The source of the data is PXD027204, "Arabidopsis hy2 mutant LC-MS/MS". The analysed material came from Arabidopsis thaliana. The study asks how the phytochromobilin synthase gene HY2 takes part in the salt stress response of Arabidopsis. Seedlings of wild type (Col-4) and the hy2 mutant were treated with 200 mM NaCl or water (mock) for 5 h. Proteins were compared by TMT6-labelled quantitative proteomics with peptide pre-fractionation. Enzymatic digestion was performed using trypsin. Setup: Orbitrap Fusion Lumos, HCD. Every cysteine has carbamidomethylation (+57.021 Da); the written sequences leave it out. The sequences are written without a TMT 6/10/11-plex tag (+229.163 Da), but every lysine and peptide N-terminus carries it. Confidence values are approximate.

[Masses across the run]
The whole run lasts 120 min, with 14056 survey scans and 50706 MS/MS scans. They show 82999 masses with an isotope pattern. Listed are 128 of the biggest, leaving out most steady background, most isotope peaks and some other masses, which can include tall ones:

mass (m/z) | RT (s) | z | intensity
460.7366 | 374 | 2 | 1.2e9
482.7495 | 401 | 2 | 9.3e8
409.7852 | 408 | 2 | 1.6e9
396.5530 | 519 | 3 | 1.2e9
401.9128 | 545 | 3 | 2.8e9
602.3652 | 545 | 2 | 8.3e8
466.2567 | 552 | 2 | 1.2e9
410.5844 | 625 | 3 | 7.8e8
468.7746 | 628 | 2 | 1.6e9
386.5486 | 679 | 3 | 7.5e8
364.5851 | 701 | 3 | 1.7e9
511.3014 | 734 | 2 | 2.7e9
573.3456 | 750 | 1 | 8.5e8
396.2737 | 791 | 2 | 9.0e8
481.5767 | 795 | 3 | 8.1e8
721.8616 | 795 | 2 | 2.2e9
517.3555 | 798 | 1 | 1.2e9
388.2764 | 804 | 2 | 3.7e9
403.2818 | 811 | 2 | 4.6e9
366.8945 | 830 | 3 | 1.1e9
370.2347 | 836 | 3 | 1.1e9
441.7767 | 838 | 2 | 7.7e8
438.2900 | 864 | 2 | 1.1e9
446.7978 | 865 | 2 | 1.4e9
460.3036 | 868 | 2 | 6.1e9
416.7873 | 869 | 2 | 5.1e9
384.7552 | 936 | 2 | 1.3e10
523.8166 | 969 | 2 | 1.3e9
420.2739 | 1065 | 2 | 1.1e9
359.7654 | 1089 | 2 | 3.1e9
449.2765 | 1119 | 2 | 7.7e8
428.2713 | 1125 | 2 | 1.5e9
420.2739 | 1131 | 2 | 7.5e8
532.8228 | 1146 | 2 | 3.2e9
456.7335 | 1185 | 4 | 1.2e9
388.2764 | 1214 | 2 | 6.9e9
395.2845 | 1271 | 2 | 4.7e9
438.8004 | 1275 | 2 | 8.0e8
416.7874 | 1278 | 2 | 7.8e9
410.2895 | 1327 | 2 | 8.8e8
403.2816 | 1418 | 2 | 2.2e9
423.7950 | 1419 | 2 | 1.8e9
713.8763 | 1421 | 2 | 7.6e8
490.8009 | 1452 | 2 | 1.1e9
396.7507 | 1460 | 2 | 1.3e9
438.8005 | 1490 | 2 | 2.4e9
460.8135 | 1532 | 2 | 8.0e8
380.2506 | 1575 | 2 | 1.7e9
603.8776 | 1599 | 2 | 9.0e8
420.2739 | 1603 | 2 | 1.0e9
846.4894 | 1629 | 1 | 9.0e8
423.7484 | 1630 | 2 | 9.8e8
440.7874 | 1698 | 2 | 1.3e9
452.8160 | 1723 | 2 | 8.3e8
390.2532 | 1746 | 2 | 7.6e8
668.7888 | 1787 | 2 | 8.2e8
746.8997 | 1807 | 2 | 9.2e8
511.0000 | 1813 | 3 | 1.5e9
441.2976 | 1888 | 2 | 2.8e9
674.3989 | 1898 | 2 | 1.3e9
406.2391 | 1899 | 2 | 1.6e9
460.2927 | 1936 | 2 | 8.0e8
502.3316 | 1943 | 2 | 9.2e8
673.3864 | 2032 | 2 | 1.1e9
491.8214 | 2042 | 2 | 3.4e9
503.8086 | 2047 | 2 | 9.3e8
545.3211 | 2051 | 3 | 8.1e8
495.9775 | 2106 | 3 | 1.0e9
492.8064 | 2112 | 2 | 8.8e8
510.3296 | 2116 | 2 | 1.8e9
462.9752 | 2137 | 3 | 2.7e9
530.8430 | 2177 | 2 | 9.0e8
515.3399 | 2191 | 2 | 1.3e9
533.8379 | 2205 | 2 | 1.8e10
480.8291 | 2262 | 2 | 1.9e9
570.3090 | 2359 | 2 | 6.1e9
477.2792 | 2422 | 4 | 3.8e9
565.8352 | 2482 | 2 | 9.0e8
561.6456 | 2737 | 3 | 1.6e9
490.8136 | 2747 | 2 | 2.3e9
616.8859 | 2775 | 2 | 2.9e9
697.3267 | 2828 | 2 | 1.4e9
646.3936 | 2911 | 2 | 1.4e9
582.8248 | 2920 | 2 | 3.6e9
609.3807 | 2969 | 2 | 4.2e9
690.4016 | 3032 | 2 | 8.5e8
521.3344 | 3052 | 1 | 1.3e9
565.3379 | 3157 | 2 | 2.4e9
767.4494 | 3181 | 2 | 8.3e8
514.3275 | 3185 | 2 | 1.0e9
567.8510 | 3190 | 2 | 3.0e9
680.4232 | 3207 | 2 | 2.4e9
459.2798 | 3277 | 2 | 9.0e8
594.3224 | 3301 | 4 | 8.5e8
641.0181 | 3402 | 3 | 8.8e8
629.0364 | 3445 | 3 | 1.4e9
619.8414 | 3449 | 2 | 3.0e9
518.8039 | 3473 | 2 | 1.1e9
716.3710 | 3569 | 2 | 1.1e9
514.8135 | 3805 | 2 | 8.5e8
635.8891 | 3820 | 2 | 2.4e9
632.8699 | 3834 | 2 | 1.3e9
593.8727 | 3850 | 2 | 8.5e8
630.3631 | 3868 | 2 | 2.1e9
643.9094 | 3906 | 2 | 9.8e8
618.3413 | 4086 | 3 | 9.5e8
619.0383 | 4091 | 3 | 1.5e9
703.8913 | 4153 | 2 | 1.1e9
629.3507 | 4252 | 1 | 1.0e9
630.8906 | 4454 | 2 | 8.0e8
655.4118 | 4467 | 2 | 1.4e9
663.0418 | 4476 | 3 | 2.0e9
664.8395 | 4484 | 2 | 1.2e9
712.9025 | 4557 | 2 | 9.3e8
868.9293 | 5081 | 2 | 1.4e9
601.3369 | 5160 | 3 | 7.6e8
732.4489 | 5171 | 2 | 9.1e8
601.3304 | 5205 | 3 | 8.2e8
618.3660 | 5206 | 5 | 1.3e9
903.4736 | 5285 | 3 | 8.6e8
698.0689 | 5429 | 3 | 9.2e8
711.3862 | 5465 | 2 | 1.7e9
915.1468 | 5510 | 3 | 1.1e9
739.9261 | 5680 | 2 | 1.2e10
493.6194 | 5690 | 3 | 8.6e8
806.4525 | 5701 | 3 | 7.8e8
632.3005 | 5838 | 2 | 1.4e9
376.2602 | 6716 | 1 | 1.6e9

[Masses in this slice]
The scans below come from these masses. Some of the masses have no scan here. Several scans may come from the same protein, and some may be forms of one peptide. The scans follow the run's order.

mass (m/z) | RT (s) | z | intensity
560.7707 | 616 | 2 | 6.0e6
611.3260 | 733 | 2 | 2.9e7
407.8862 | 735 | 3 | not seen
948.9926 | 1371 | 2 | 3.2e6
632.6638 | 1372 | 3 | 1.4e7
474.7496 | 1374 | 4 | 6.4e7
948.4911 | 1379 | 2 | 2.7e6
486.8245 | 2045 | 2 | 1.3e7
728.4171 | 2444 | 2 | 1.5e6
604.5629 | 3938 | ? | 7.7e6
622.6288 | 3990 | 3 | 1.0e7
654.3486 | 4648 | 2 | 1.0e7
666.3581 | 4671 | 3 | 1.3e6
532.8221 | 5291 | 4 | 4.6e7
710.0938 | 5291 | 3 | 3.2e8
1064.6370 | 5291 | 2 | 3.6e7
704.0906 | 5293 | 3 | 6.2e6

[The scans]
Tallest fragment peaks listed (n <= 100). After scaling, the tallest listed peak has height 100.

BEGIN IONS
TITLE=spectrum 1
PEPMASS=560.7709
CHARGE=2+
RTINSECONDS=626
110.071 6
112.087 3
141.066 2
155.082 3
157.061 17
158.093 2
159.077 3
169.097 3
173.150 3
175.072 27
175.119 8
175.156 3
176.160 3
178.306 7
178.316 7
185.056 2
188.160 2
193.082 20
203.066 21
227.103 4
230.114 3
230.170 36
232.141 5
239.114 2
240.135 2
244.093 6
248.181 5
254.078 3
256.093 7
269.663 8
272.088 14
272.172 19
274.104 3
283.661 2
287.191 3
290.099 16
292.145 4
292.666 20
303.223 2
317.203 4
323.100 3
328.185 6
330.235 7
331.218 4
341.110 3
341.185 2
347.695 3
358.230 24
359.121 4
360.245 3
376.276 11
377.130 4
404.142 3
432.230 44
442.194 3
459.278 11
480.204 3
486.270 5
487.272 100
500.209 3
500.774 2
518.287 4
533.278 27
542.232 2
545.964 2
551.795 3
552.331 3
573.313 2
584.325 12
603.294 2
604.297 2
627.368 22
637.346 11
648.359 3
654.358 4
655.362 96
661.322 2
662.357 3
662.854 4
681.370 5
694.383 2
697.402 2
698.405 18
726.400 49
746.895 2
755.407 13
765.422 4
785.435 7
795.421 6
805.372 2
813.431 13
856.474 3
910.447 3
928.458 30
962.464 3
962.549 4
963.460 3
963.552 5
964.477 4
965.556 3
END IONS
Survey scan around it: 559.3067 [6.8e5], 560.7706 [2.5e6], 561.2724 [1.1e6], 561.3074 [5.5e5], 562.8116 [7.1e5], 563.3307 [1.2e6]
Ion assignments: [(193.08, "y2 +SS"), (358.23, "b1 +Q"), (487.27, "b2 +E"), (584.33, "b3 +P"), (655.36, "b4 +A"), (726.40, "b5 +A"), (813.43, "b6 +S"), (928.46, "b7 +D"), (175.07, "y2-H2O"), (290.10, "y3-H2O"), (377.13, "y4-H2O"), (637.35, "b4-H2O"), (795.42, "b6-H2O"), (910.45, "b7-H2O"), (330.24, "a1"), (459.28, "a2"), (627.37, "a4"), (698.41, "a5"), (785.44, "a6"), (141.07, "internal-AS-H2O"), (159.08, "internal-AS"), (169.10, "internal-PA"), (185.06, "internal-SD-H2O"), (203.07, "internal-SD"), (227.10, "internal-EP"), (230.11, "internal-AAS"), (240.14, "internal-PAA"), (256.09, "internal-ASD-H2O"), (274.10, "internal-ASD"), (442.19, "internal-PAASD"), (230.17, "whole tag")]
Putative peptide: QEPAASDSS (fairly confident)

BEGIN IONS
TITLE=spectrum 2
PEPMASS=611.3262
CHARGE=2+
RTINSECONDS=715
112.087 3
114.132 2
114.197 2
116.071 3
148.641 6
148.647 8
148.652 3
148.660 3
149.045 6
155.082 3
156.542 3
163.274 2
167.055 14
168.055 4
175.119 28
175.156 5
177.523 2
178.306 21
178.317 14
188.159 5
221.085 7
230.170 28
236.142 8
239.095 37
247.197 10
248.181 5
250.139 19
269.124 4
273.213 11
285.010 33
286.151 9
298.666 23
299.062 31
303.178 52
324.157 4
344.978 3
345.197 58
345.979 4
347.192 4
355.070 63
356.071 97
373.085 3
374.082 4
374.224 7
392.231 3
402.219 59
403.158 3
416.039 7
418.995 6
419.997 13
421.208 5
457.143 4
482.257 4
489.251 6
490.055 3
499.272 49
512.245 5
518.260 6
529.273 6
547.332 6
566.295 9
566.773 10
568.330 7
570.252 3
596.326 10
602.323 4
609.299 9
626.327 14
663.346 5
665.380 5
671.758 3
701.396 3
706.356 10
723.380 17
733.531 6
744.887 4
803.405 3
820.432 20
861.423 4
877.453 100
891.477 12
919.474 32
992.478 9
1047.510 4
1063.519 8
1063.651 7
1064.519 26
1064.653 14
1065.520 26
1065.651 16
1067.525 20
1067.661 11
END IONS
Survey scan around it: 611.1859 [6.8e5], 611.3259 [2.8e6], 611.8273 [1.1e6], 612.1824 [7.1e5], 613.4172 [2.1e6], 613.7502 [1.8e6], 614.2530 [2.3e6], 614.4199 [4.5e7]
Ion assignments: [(175.12, "y1 +R"), (303.18, "y2 +Q"), (529.27, "y4 +PE"), (626.33, "y5 +P"), (723.38, "y6 +P"), (820.43, "y7 +P"), (877.45, "y8 +G"), (345.20, "b1 +D"), (402.22, "b2 +G"), (499.27, "b3 +P"), (596.33, "b4 +P"), (919.47, "b7 +PPE"), (286.15, "y2-NH3"), (512.25, "y4-NH3"), (609.30, "y5-NH3"), (706.36, "y6-NH3"), (803.41, "y7-NH3"), (374.22, "a2"), (568.33, "a4"), (891.48, "a7"), (602.32, "precursor-H2O^2+"), (324.16, "internal-PPE"), (421.21, "internal-PPPE"), (518.26, "internal-PPPPE"), (112.09, "R-NH3 immonium"), (230.17, "whole tag")]
Putative peptide: DGPPPPEQR (confident)

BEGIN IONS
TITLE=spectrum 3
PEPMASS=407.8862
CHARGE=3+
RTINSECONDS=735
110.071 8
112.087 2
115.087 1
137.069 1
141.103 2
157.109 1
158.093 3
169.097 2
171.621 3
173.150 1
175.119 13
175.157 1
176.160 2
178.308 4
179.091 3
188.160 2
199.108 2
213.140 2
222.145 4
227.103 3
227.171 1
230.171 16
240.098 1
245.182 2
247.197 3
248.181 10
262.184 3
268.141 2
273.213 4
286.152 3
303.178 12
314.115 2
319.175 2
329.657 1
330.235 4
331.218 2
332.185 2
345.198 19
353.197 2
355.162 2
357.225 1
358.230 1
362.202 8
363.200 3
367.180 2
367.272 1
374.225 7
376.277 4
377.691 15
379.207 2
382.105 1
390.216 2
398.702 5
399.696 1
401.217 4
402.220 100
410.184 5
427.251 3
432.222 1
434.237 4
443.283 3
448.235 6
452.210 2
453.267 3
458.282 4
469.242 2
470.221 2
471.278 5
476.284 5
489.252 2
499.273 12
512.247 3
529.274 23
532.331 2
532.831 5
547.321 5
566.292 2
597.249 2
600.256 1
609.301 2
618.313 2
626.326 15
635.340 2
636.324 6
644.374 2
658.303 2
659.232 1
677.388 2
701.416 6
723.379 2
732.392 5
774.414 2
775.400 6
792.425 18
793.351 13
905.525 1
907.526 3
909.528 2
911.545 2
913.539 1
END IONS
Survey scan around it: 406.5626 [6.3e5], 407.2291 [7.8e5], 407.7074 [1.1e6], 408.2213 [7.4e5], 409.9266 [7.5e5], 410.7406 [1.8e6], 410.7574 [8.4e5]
Same neutral mass as scan 2, in a different charge state and at about the same time. Recurring here: scan 2's b1, b2, b3, y1, y2, y4, y5 and y6.
Ion assignments: [(175.12, "y1 +R"), (303.18, "y2 +Q"), (432.22, "y3 +E"), (529.27, "y4 +P"), (626.33, "y5 +P"), (723.38, "y6 +P"), (345.20, "b1 +D"), (402.22, "b2 +G"), (499.27, "b3 +P"), (157.11, "y1-H2O"), (158.09, "y1-NH3"), (286.15, "y2-NH3"), (512.25, "y4-NH3"), (609.30, "y5-NH3"), (374.23, "a2"), (471.28, "a3"), (199.11, "internal-PE-CO"), (227.10, "internal-PE"), (355.16, "internal-PEQ"), (112.09, "R-NH3 immonium"), (230.17, "whole tag")]
Putative peptide: DGPPPPEQR (confident)

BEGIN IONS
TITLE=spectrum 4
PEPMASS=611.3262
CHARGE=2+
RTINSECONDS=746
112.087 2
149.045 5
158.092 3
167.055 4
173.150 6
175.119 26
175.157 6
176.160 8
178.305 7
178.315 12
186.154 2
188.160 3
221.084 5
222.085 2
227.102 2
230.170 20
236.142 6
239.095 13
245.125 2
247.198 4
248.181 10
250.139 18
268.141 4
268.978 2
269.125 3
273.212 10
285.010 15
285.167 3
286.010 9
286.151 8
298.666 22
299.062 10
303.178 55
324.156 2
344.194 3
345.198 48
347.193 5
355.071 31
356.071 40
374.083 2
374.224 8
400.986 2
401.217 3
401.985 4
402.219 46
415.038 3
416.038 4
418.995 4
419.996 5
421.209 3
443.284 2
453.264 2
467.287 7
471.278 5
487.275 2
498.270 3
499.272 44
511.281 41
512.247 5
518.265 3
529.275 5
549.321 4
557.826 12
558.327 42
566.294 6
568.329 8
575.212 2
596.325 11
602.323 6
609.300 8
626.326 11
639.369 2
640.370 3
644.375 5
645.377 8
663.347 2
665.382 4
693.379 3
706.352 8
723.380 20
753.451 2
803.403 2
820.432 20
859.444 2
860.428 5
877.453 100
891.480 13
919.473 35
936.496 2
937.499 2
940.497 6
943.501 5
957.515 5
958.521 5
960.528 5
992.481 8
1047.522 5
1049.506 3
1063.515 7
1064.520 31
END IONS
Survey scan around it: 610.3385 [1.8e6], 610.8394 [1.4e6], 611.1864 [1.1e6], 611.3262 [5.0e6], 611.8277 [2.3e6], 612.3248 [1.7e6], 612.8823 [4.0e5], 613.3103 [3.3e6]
The same precursor as scan 2. Shared peaks include that scan's b7, y1, y2, y4, y5, y6, y7 and y8.
Ion assignments: [(175.12, "y1 +R"), (303.18, "y2 +Q"), (529.28, "y4 +PE"), (626.33, "y5 +P"), (723.38, "y6 +P"), (820.43, "y7 +P"), (877.45, "y8 +G"), (345.20, "b1 +D"), (402.22, "b2 +G"), (499.27, "b3 +P"), (596.33, "b4 +P"), (693.38, "b5 +P"), (919.47, "b7 +PE"), (158.09, "y1-NH3"), (285.17, "y2-H2O"), (286.15, "y2-NH3"), (512.25, "y4-NH3"), (609.30, "y5-NH3"), (706.35, "y6-NH3"), (803.40, "y7-NH3"), (859.44, "y8-H2O"), (860.43, "y8-NH3"), (374.22, "a2"), (471.28, "a3"), (568.33, "a4"), (665.38, "a5"), (891.48, "a7"), (602.32, "precursor-H2O^2+"), (227.10, "internal-PE"), (324.16, "internal-PPE"), (421.21, "internal-PPPE"), (518.27, "internal-PPPPE"), (112.09, "R-NH3 immonium"), (230.17, "whole tag")]
Putative peptide: DGPPPPEQR (confident)

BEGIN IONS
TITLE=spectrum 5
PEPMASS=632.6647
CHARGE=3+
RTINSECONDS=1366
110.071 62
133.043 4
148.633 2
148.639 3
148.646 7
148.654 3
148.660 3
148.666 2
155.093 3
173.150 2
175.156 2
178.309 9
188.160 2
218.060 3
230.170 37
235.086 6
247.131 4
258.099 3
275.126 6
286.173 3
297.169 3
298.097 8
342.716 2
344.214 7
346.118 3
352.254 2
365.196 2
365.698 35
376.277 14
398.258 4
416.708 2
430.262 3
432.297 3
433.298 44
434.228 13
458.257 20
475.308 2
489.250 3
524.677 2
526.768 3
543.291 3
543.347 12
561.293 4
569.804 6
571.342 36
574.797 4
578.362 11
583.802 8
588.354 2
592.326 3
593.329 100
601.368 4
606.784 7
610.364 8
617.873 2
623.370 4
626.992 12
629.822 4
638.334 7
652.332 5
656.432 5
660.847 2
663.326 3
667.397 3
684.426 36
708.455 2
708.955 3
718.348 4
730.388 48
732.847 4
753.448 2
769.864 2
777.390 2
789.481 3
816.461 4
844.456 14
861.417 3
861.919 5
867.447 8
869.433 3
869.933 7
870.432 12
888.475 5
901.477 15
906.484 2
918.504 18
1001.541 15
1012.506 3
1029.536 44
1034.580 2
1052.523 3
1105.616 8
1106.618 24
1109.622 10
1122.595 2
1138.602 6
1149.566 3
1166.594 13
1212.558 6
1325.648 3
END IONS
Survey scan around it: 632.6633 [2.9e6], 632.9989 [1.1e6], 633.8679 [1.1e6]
Ion assignments: [(376.28, "y1 +K"), (433.30, "y2 +G"), (593.33, "y3 +C"), (297.17, "y3^2+"), (730.39, "y4 +H"), (365.70, "y4^2+"), (867.45, "y5 +H"), (434.23, "y5^2+"), (1052.52, "y7 +GQ"), (526.77, "y7^2+"), (1212.56, "y8 +C"), (606.78, "y8^2+"), (1325.65, "y9 +I"), (663.33, "y9^2+"), (344.21, "b1 +N"), (458.26, "b2 +N"), (571.34, "b3 +L"), (684.43, "b4 +I"), (844.46, "b5 +C"), (901.48, "b6 +G"), (1029.54, "b7 +Q"), (1166.59, "b8 +H"), (583.80, "b8^2+"), (652.33, "b9^2+ +H"), (667.40, "b4-NH3"), (1012.51, "b7-NH3"), (1149.57, "b8-NH3"), (574.80, "b8-H2O^2+"), (430.26, "a2"), (543.35, "a3"), (656.43, "a4"), (816.46, "a5"), (1001.54, "a7"), (1138.60, "a8"), (626.99, "precursor-NH3^3+"), (218.06, "internal-CG"), (247.13, "internal-HH-CO"), (275.13, "internal-HH"), (298.10, "internal-HC"), (346.12, "internal-CGQ"), (110.07, "H immonium"), (133.04, "C(cam) immonium"), (230.17, "whole tag")]
Putative peptide: NNLICGQHHCGK (confident)

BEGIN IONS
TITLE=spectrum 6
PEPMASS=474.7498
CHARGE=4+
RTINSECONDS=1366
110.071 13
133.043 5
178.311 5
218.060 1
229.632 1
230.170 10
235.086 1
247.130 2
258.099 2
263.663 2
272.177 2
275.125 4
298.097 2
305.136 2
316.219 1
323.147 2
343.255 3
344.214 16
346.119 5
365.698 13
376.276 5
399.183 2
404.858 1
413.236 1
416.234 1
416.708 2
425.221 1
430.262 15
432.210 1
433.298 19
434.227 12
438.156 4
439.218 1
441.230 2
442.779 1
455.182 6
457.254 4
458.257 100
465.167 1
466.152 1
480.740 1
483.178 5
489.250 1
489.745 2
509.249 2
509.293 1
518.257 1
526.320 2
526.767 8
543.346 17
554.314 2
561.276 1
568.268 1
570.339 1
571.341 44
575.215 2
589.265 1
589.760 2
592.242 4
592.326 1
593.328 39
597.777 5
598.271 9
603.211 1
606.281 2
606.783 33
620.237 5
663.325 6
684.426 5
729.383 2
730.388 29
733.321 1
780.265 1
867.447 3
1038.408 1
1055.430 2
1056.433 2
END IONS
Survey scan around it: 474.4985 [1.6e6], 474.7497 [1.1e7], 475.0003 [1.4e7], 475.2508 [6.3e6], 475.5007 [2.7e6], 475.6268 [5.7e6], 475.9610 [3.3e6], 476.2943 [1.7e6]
Same neutral mass as scan 5, in a different charge state and at about the same time. Shared peaks include scan 5's y3, y4, y4^2+, y5, y5^2+, y7^2+, y8^2+ and y9^2+.
Ion assignments: [(376.28, "y1 +K"), (433.30, "y2 +G"), (593.33, "y3 +C"), (730.39, "y4 +H"), (365.70, "y4^2+"), (867.45, "y5 +H"), (434.23, "y5^2+"), (526.77, "y7^2+ +GQ"), (606.78, "y8^2+ +C"), (404.86, "y8^3+"), (663.33, "y9^2+ +I"), (518.26, "y11^3+ +NL"), (344.21, "b1 +N"), (458.26, "b2 +N"), (571.34, "b3 +L"), (684.43, "b4 +I"), (489.75, "y6-NH3^2+"), (598.27, "y8-NH3^2+"), (441.23, "b2-NH3"), (554.31, "b3-NH3"), (316.22, "a1"), (430.26, "a2"), (543.35, "a3"), (218.06, "internal-CG"), (247.13, "internal-HH-CO"), (275.13, "internal-HH"), (298.10, "internal-HC"), (323.15, "internal-GQH"), (346.12, "internal-CGQ"), (483.18, "internal-CGQH"), (110.07, "H immonium"), (133.04, "C(cam) immonium"), (230.17, "whole tag")]
Putative peptide: NNLICGQHHCGK (confident)

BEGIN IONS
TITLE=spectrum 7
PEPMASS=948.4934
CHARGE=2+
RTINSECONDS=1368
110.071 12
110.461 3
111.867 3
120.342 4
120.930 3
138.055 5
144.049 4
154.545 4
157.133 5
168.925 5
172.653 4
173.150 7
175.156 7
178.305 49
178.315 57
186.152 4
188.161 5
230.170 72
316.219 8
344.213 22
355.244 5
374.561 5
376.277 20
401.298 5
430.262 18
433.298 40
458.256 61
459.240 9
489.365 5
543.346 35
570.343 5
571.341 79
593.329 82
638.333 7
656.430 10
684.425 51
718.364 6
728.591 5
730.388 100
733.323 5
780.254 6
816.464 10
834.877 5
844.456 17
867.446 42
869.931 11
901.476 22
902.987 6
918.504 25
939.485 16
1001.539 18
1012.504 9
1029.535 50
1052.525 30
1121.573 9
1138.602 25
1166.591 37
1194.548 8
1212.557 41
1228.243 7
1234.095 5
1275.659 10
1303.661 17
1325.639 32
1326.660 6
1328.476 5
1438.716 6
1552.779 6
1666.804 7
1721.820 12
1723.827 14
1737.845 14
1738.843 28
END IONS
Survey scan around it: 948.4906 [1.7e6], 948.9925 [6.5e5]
The same neutral mass as scan 5, in a different charge state and at about the same time. The peaks in common include scan 5's y1, y2, y3, y4, y5, y7, y8 and y9.
Ion assignments: [(376.28, "y1 +K"), (433.30, "y2 +G"), (593.33, "y3 +C"), (730.39, "y4 +H"), (867.45, "y5 +H"), (1052.53, "y7 +GQ"), (1212.56, "y8 +C"), (1325.64, "y9 +I"), (1438.72, "y10 +L"), (1552.78, "y11 +N"), (344.21, "b1 +N"), (458.26, "b2 +N"), (571.34, "b3 +L"), (684.43, "b4 +I"), (844.46, "b5 +C"), (901.48, "b6 +G"), (1029.54, "b7 +Q"), (1166.59, "b8 +H"), (1303.66, "b9 +H"), (1012.50, "b7-NH3"), (316.22, "a1"), (430.26, "a2"), (543.35, "a3"), (656.43, "a4"), (816.46, "a5"), (1001.54, "a7"), (1138.60, "a8"), (1275.66, "a9"), (939.49, "precursor-H2O^2+"), (110.07, "H immonium"), (230.17, "whole tag")]
Putative peptide: NNLICGQHHCGK (confident)

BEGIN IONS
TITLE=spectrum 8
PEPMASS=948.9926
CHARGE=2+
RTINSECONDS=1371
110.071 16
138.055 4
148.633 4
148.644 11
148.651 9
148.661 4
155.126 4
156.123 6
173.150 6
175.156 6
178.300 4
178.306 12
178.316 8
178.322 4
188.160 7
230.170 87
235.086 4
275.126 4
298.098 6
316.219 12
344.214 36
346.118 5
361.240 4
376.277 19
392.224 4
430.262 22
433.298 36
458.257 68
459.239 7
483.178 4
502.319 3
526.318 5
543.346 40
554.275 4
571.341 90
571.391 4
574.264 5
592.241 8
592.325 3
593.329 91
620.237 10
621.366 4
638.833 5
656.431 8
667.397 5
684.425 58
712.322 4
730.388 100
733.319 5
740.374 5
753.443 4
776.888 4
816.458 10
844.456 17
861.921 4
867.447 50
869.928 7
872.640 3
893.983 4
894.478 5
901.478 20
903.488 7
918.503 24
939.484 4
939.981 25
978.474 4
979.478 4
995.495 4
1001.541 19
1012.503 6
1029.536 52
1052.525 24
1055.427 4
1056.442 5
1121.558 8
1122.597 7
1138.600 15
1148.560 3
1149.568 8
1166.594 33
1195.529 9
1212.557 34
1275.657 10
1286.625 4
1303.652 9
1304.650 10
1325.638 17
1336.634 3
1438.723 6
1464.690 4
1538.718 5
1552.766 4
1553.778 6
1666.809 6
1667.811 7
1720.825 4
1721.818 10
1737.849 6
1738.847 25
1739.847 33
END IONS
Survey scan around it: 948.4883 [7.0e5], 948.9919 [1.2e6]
Ion assignments: [(376.28, "y1 +K"), (433.30, "y2 +G"), (593.33, "y3 +C"), (730.39, "y4 +H"), (867.45, "y5 +H"), (1052.53, "y7 +GQ"), (1212.56, "y8 +C"), (1325.64, "y9 +I"), (1438.72, "y10 +L"), (1552.77, "y11 +N"), (776.89, "y11^2+"), (344.21, "b1 +N"), (458.26, "b2 +N"), (571.34, "b3 +L"), (684.43, "b4 +I"), (844.46, "b5 +C"), (901.48, "b6 +G"), (1029.54, "b7 +Q"), (1166.59, "b8 +H"), (1303.65, "b9 +H"), (978.47, "y6-NH3"), (1195.53, "y8-NH3"), (667.40, "b4-NH3"), (1012.50, "b7-NH3"), (1149.57, "b8-NH3"), (1286.63, "b9-NH3"), (316.22, "a1"), (430.26, "a2"), (543.35, "a3"), (656.43, "a4"), (816.46, "a5"), (1001.54, "a7"), (1138.60, "a8"), (1275.66, "a9"), (939.48, "precursor-H2O^2+"), (939.98, "precursor-NH3^2+"), (275.13, "internal-HH"), (298.10, "internal-HC"), (346.12, "internal-CGQ"), (483.18, "internal-CGQH"), (110.07, "H immonium"), (230.17, "whole tag"), (979.48, "y6-NH3 isotope"), (1304.65, "b9 isotope"), (1553.78, "y11 isotope")]
Putative peptide: NNLICGQHHCGK picked at isotope +1 (confident)

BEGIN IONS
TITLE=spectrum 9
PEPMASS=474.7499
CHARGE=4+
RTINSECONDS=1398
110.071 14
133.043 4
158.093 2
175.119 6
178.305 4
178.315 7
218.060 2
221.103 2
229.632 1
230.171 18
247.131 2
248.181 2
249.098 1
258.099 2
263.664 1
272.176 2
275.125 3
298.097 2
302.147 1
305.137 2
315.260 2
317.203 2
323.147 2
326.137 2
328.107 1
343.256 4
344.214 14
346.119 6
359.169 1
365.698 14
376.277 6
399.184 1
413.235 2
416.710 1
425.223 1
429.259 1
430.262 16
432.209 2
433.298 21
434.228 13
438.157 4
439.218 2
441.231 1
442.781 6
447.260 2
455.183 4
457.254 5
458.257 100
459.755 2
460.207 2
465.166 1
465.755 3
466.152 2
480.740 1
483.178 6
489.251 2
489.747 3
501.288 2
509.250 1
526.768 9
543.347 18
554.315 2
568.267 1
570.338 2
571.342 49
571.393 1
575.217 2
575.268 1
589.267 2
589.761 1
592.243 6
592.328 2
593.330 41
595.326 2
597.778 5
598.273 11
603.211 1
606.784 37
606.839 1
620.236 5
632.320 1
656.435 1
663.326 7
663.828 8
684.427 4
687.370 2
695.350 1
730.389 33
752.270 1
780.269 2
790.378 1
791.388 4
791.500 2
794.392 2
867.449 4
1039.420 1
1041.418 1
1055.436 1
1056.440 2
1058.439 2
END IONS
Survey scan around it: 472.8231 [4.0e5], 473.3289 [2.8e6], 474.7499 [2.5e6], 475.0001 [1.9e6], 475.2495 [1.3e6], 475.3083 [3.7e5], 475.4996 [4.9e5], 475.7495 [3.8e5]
The same precursor as scan 6. Shared peaks include scan 6's y3, y4, y4^2+, y5, y5^2+, y7^2+, y8^2+ and y9^2+.
Ion assignments: [(376.28, "y1 +K"), (433.30, "y2 +G"), (593.33, "y3 +C"), (730.39, "y4 +H"), (365.70, "y4^2+"), (867.45, "y5 +H"), (434.23, "y5^2+"), (526.77, "y7^2+ +GQ"), (606.78, "y8^2+ +C"), (663.33, "y9^2+ +I"), (344.21, "b1 +N"), (458.26, "b2 +N"), (571.34, "b3 +L"), (684.43, "b4 +I"), (489.75, "y6-NH3^2+"), (598.27, "y8-NH3^2+"), (441.23, "b2-NH3"), (554.32, "b3-NH3"), (430.26, "a2"), (543.35, "a3"), (656.44, "a4"), (218.06, "internal-CG"), (247.13, "internal-HH-CO"), (275.13, "internal-HH"), (298.10, "internal-HC"), (323.15, "internal-GQH"), (346.12, "internal-CGQ"), (460.21, "internal-GQHH"), (483.18, "internal-CGQH"), (110.07, "H immonium"), (133.04, "C(cam) immonium"), (230.17, "whole tag"), (663.83, "y9^2+ isotope")]
Putative peptide: NNLICGQHHCGK (confident)

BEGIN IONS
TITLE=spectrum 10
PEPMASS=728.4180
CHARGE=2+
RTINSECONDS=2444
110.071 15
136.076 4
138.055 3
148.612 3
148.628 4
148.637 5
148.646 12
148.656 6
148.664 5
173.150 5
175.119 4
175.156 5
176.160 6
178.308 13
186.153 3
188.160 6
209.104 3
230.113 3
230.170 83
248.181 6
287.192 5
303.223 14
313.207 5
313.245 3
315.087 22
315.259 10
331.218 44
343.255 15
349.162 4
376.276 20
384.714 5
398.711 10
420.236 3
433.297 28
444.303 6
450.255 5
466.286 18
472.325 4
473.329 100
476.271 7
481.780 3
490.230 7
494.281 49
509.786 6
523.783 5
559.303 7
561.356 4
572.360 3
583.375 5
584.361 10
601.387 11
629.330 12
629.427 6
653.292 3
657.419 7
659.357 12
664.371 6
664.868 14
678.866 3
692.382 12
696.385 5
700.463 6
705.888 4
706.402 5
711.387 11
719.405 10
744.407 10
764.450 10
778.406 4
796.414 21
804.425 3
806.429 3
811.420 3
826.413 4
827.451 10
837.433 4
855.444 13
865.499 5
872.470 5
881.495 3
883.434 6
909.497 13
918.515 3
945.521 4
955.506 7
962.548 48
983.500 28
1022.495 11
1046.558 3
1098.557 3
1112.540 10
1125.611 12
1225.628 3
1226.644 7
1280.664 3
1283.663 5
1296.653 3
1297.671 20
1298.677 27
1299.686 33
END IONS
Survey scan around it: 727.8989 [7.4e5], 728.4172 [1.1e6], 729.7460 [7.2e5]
Ion assignments: [(376.28, "y1 +K"), (473.33, "y2 +P"), (601.39, "y3 +Q"), (764.45, "y4 +Y"), (865.50, "y5 +T"), (962.55, "y6 +P"), (481.78, "y6^2+"), (1125.61, "y7 +Y"), (331.22, "b1 +T"), (494.28, "b2 +Y"), (692.38, "b4 +PT"), (855.44, "b5 +Y"), (983.50, "b6 +Q"), (583.38, "y3-H2O"), (584.36, "y3-NH3"), (945.52, "y6-NH3"), (476.27, "b2-H2O"), (837.43, "b5-H2O"), (303.22, "a1"), (466.29, "a2"), (827.45, "a5"), (955.51, "a6"), (719.41, "precursor-H2O^2+"), (490.23, "internal-PTYQ"), (136.08, "Y immonium"), (230.17, "whole tag")]
Putative peptide: TYPTYQPK (confident)

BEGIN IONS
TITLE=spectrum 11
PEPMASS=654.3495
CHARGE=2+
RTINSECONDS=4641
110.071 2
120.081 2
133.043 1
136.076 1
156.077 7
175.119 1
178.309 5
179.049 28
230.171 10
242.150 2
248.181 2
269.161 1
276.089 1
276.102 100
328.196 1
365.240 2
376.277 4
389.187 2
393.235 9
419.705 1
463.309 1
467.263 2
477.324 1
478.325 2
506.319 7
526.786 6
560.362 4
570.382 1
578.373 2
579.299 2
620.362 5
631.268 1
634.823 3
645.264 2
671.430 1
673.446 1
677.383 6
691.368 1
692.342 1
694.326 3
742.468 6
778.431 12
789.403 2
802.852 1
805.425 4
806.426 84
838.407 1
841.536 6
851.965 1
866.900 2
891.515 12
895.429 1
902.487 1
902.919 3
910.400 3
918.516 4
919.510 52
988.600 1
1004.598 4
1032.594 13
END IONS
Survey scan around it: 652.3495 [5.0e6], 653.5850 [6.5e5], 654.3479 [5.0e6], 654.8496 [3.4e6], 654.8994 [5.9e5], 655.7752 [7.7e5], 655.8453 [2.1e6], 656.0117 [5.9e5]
Ion assignments: [(179.05, "y1 +C"), (276.10, "y2 +P"), (389.19, "y3 +I"), (393.24, "b1 +Y"), (506.32, "b2 +I"), (620.36, "b3 +N"), (677.38, "b4 +G"), (806.43, "b5 +E"), (919.51, "b6 +I"), (1032.59, "b7 +I"), (789.40, "b5-NH3"), (902.49, "b6-NH3"), (365.24, "a1"), (478.33, "a2"), (778.43, "a5"), (891.52, "a6"), (1004.60, "a7"), (133.04, "C(cam) immonium"), (136.08, "Y immonium"), (230.17, "whole tag")]
Putative peptide: YINGEIIPC (confident)

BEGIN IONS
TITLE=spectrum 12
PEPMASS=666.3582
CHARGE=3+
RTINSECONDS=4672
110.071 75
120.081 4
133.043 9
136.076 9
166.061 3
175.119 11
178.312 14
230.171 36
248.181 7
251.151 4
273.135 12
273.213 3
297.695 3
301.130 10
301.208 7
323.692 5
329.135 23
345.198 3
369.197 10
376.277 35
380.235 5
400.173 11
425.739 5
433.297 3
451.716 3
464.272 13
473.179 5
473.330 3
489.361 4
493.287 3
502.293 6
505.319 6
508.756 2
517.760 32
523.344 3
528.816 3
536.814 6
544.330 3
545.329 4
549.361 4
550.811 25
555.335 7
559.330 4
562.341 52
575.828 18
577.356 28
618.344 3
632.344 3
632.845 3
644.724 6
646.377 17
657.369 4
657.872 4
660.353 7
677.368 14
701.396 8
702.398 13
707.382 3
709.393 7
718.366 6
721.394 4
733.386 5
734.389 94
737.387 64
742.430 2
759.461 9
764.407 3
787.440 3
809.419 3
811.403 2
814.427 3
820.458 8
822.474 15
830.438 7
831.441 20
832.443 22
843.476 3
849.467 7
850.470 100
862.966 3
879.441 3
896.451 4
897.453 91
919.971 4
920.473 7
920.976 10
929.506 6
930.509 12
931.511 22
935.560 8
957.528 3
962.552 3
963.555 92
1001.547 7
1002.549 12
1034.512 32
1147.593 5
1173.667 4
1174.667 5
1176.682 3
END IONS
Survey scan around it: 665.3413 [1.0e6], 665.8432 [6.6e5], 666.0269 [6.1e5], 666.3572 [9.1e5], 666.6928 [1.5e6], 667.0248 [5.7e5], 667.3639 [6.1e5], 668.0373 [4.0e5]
Ion assignments: [(376.28, "y1 +K"), (505.32, "y2 +E"), (562.34, "y3 +G"), (677.37, "y4 +D"), (734.39, "y5 +G"), (897.45, "y6 +Y"), (1034.51, "y7 +H"), (517.76, "y7^2+"), (1147.59, "y8 +I"), (301.21, "b1 +A"), (464.27, "b2 +Y"), (577.36, "b3 +I"), (737.39, "b4 +C"), (850.47, "b5 +L"), (963.56, "b6 +I"), (550.81, "b7^2+ +H"), (632.34, "b8^2+ +Y"), (718.37, "b10^2+ +GD"), (811.40, "b12^2+ +GE"), (544.33, "y3-H2O"), (879.44, "y6-H2O"), (508.76, "y7-H2O^2+"), (273.21, "a1"), (549.36, "a3"), (709.39, "a4"), (822.47, "a5"), (935.56, "a6"), (660.35, "precursor-H2O^3+"), (251.15, "internal-IH"), (273.14, "internal-HY-CO"), (301.13, "internal-HY"), (473.18, "internal-HYGD"), (110.07, "H immonium"), (133.04, "C(cam) immonium"), (136.08, "Y immonium"), (230.17, "whole tag"), (632.85, "b8^2+ isotope")]
Putative peptide: AYICLIHYGDGEK (confident)

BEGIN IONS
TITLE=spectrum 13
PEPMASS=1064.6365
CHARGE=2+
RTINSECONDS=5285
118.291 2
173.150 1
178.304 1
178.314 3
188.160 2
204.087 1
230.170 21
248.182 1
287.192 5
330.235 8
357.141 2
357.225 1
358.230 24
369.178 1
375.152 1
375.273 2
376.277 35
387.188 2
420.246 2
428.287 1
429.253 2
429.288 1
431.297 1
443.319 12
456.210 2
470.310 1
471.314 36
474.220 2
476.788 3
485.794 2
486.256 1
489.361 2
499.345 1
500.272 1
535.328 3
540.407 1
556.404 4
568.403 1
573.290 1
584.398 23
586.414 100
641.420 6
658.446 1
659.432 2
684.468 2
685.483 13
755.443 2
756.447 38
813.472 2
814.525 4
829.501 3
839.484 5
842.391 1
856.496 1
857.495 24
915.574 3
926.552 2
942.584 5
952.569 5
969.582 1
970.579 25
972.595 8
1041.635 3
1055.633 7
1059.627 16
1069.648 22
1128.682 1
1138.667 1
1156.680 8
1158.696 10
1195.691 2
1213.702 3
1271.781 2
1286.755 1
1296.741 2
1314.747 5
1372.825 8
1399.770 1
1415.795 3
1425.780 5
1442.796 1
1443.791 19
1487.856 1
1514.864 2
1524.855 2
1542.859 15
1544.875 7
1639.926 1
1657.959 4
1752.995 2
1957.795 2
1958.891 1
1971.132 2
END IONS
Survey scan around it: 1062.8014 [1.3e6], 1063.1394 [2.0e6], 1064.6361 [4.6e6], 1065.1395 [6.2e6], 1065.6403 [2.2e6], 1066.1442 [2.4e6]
Ion assignments: [(376.28, "y1 +K"), (489.36, "y2 +I"), (586.41, "y3 +P"), (685.48, "y4 +V"), (814.53, "y5 +E"), (915.57, "y6 +T"), (972.60, "y7 +G"), (1059.63, "y8 +S"), (1158.70, "y9 +V"), (1271.78, "y10 +I"), (1372.83, "y11 +T"), (1487.86, "y12 +D"), (1544.88, "y13 +G"), (1657.96, "y14 +I"), (287.19, "b1 +G"), (358.23, "b2 +A"), (471.31, "b3 +I"), (584.40, "b4 +I"), (641.42, "b5 +G"), (756.45, "b6 +D"), (857.50, "b7 +T"), (970.58, "b8 +I"), (1069.65, "b9 +V"), (1156.68, "b10 +S"), (1213.70, "b11 +G"), (1314.75, "b12 +T"), (1443.79, "b13 +E"), (1542.86, "b14 +V"), (1639.93, "b15 +P"), (1753.00, "b16 +I"), (568.40, "y3-H2O"), (839.48, "b7-H2O"), (952.57, "b8-H2O"), (1138.67, "b10-H2O"), (1195.69, "b11-H2O"), (1296.74, "b12-H2O"), (1425.78, "b13-H2O"), (1524.86, "b14-H2O"), (330.24, "a2"), (443.32, "a3"), (556.40, "a4"), (829.50, "a7"), (942.58, "a8"), (1128.68, "a10"), (1286.76, "a12"), (1415.80, "a13"), (1514.86, "a14"), (1055.63, "precursor-H2O^2+"), (375.15, "internal-SGTE"), (387.19, "internal-IGDT"), (230.17, "whole tag")]
Putative peptide: GAIIGDTIVSGTEVPIK (confident)

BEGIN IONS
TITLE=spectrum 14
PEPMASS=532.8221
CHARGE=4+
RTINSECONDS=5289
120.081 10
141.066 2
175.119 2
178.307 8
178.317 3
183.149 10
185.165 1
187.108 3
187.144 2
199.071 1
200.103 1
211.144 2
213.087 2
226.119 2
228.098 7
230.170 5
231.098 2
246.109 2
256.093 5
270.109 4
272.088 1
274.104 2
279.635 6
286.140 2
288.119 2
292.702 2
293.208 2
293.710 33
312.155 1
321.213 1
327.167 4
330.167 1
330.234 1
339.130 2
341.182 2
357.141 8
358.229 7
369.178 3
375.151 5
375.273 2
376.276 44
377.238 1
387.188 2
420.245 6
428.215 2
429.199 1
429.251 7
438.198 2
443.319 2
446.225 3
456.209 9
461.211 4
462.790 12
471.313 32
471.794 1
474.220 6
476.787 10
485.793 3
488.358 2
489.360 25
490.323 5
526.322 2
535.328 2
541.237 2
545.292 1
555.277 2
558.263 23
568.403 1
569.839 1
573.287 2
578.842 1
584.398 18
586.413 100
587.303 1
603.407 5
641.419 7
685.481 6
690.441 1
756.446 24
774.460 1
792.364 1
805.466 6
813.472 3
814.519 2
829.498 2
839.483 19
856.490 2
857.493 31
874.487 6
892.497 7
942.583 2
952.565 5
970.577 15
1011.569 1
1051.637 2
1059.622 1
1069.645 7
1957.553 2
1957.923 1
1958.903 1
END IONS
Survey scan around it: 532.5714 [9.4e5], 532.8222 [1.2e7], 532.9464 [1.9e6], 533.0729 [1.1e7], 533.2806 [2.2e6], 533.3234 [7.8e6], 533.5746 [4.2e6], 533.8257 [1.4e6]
The same neutral mass as scan 13, at another charge and at about the same time. Recurring here: that scan's b8, b9, y1, y2, y3, y4, y5 and y8.
Ion assignments: [(376.28, "y1 +K"), (489.36, "y2 +I"), (586.41, "y3 +P"), (293.71, "y3^2+"), (685.48, "y4 +V"), (814.52, "y5 +E"), (1059.62, "y8 +SGT"), (358.23, "b2 +GA"), (471.31, "b3 +I"), (584.40, "b4 +I"), (641.42, "b5 +G"), (756.45, "b6 +D"), (857.49, "b7 +T"), (970.58, "b8 +I"), (1069.65, "b9 +V"), (568.40, "y3-H2O"), (839.48, "b7-H2O"), (952.57, "b8-H2O"), (1051.64, "b9-H2O"), (330.23, "a2"), (443.32, "a3"), (829.50, "a7"), (942.58, "a8"), (183.15, "internal-PI-CO"), (187.11, "internal-VS"), (211.14, "internal-PI"), (213.09, "internal-TE-H2O"), (228.10, "internal-SGT-H2O"), (231.10, "internal-TE"), (246.11, "internal-SGT"), (256.09, "internal-GDT-H2O"), (270.11, "internal-GTE-H2O"), (274.10, "internal-GDT"), (286.14, "internal-IGD"), (288.12, "internal-GTE"), (312.16, "internal-DTI-H2O"), (330.17, "internal-DTI"), (375.15, "internal-SGTE"), (387.19, "internal-IGDT"), (230.17, "whole tag")]
Putative peptide: GAIIGDTIVSGTEVPIK (confident)
Likely co-fragmented peptide: FLLSDSFPGNDR (3+), giving y1 175.12, y4 461.21, b2 490.32, y5 558.26, b3 603.41, b4 690.44, y7 792.36, b5 805.47, b6 892.50

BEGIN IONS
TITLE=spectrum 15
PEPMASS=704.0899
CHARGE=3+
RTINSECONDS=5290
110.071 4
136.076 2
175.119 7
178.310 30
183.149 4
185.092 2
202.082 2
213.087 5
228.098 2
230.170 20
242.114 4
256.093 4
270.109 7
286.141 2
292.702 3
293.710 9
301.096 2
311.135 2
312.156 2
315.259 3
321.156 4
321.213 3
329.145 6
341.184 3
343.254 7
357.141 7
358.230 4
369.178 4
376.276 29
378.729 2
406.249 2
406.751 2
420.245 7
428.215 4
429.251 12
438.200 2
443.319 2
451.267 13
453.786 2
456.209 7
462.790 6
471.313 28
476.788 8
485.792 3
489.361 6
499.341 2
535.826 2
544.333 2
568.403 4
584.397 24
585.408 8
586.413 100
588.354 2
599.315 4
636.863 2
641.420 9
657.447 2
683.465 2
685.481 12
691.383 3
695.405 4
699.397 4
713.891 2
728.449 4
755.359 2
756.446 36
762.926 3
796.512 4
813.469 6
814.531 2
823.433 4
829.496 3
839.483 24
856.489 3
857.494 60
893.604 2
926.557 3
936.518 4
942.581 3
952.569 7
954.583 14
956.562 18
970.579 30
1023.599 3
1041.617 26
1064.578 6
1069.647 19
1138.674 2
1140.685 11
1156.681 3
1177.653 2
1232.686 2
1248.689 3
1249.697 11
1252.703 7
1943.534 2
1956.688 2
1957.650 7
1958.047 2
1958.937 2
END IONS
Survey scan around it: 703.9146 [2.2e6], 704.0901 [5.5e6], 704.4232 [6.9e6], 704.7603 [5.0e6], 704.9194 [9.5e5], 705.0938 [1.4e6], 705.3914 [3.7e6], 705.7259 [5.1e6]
Relative to scan 13, the neutral mass is about 18.01 Da lighter. Recurring here: scan 13's b8, b9, b10, y1, y2, y3, y4 and y5. Moved by the same mass: that scan's y7 to 954.58, y8 to 1041.62, y9 to 1140.69.
Ion assignments: [(376.28, "y1 +K"), (489.36, "y2 +I"), (586.41, "y3 +P"), (293.71, "y3^2+"), (685.48, "y4 +V"), (814.53, "y5 +E"), (954.58, "y7 +GT(-h2o)"), (1041.62, "y8 +S"), (1140.69, "y9 +V"), (358.23, "b2 +GA"), (471.31, "b3 +I"), (584.40, "b4 +I"), (641.42, "b5 +G"), (756.45, "b6 +D"), (857.49, "b7 +T"), (970.58, "b8 +I"), (1069.65, "b9 +V"), (1156.68, "b10 +S"), (568.40, "y3-H2O"), (796.51, "y5-H2O"), (1023.60, "y8-H2O"), (839.48, "b7-H2O"), (952.57, "b8-H2O"), (1138.67, "b10-H2O"), (443.32, "a3"), (728.45, "a6"), (829.50, "a7"), (942.58, "a8"), (185.09, "internal-T(-h2o)E-CO"), (213.09, "internal-T(-h2o)E"), (228.10, "internal-SGT(-h2o)"), (270.11, "internal-GT(-h2o)E"), (286.14, "internal-IGD"), (312.16, "internal-T(-h2o)EV"), (357.14, "internal-SGT(-h2o)E"), (369.18, "internal-GT(-h2o)EV"), (230.17, "whole tag")]
Putative peptide: GAIIGDTIVSGT(-h2o)EVPIK (leaning); alternatively GAIIGDTIVSGTE(-h2o)VPIK (doubtful)
Too few site-determining ions to place the modification firmly.

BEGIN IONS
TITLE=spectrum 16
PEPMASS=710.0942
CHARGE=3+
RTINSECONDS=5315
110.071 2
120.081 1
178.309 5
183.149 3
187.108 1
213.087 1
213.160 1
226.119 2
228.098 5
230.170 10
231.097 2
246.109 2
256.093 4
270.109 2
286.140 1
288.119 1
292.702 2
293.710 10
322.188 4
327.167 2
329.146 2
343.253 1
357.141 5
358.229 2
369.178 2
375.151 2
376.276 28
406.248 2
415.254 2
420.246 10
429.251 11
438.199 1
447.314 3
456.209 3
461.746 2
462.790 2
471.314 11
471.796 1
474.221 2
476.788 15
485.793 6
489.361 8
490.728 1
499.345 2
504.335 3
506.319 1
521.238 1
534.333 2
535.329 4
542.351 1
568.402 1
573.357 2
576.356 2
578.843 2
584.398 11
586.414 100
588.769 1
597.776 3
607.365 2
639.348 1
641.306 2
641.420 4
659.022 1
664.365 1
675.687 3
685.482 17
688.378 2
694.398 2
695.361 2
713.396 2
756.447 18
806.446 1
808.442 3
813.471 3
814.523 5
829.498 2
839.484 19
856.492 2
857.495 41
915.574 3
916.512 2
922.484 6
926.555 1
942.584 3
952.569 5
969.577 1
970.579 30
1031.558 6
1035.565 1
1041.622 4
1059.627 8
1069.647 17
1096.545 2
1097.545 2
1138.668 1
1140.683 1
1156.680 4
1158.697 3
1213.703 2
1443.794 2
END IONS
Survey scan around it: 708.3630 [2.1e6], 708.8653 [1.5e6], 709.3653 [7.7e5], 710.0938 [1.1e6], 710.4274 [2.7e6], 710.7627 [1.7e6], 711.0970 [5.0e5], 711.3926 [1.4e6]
Same neutral mass as scan 14, at another charge and at about the same time. Recurring here: that scan's b9, y1, y2, y3, y3^2+, y4, y5 and y8.
Ion assignments: [(376.28, "y1 +K"), (489.36, "y2 +I"), (586.41, "y3 +P"), (293.71, "y3^2+"), (685.48, "y4 +V"), (814.52, "y5 +E"), (915.57, "y6 +T"), (1059.63, "y8 +SG"), (1158.70, "y9 +V"), (358.23, "b2 +GA"), (471.31, "b3 +I"), (584.40, "b4 +I"), (641.42, "b5 +G"), (756.45, "b6 +D"), (857.50, "b7 +T"), (970.58, "b8 +I"), (1069.65, "b9 +V"), (1156.68, "b10 +S"), (1213.70, "b11 +G"), (1443.79, "b13 +TE"), (568.40, "y3-H2O"), (1041.62, "y8-H2O"), (1140.68, "y9-H2O"), (839.48, "b7-H2O"), (952.57, "b8-H2O"), (1138.67, "b10-H2O"), (829.50, "a7"), (942.58, "a8"), (187.11, "internal-VS"), (213.09, "internal-TE-H2O"), (213.16, "internal-IV"), (228.10, "internal-SGT-H2O"), (231.10, "internal-TE"), (246.11, "internal-SGT"), (270.11, "internal-GTE-H2O"), (286.14, "internal-IGD"), (288.12, "internal-GTE"), (375.15, "internal-SGTE"), (230.17, "whole tag")]
Putative peptide: GAIIGDTIVSGTEVPIK (confident)

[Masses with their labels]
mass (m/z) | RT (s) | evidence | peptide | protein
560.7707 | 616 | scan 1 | QEPAASDSS | MORF9
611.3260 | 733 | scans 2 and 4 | DGPPPPEQR | MORF9
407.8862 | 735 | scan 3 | DGPPPPEQR | MORF9
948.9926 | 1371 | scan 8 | NNLICGQHHCGK picked at isotope +1 | rpl2-A
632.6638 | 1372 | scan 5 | NNLICGQHHCGK | rpl2-A
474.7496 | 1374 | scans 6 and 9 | NNLICGQHHCGK | rpl2-A
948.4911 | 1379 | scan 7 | NNLICGQHHCGK | rpl2-A
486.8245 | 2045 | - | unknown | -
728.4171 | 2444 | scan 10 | TYPTYQPK | MORF9
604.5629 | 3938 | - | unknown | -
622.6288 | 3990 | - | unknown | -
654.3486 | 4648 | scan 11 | YINGEIIPC | MORF9
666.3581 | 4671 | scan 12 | AYICLIHYGDGEK | rpl2-A
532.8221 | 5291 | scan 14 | GAIIGDTIVSGTEVPIK | rpl2-A
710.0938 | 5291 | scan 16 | GAIIGDTIVSGTEVPIK | rpl2-A
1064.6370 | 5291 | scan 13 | GAIIGDTIVSGTEVPIK | rpl2-A
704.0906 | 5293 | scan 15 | GAIIGDTIVSGT(-h2o)EVPIK (site uncertain) | rpl2-A

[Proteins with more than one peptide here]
- Scans 1, 2, 3, 4, 10 and 11: 4 peptides of Multiple organellar RNA editing factor 9, chloroplastic (MORF9, Q9LPZ1). These scans cover residues 179-195, 212-220 and 224-232 of its 232 residues.
- Scans 5, 6, 7, 8, 9, 12, 13, 14, 15 and 16: 3 peptides of Large ribosomal subunit protein uL2cz/uL2cy (rpl2-A, P56791). These scans cover residues 28-39, 87-99 and 107-123 of its 274 residues.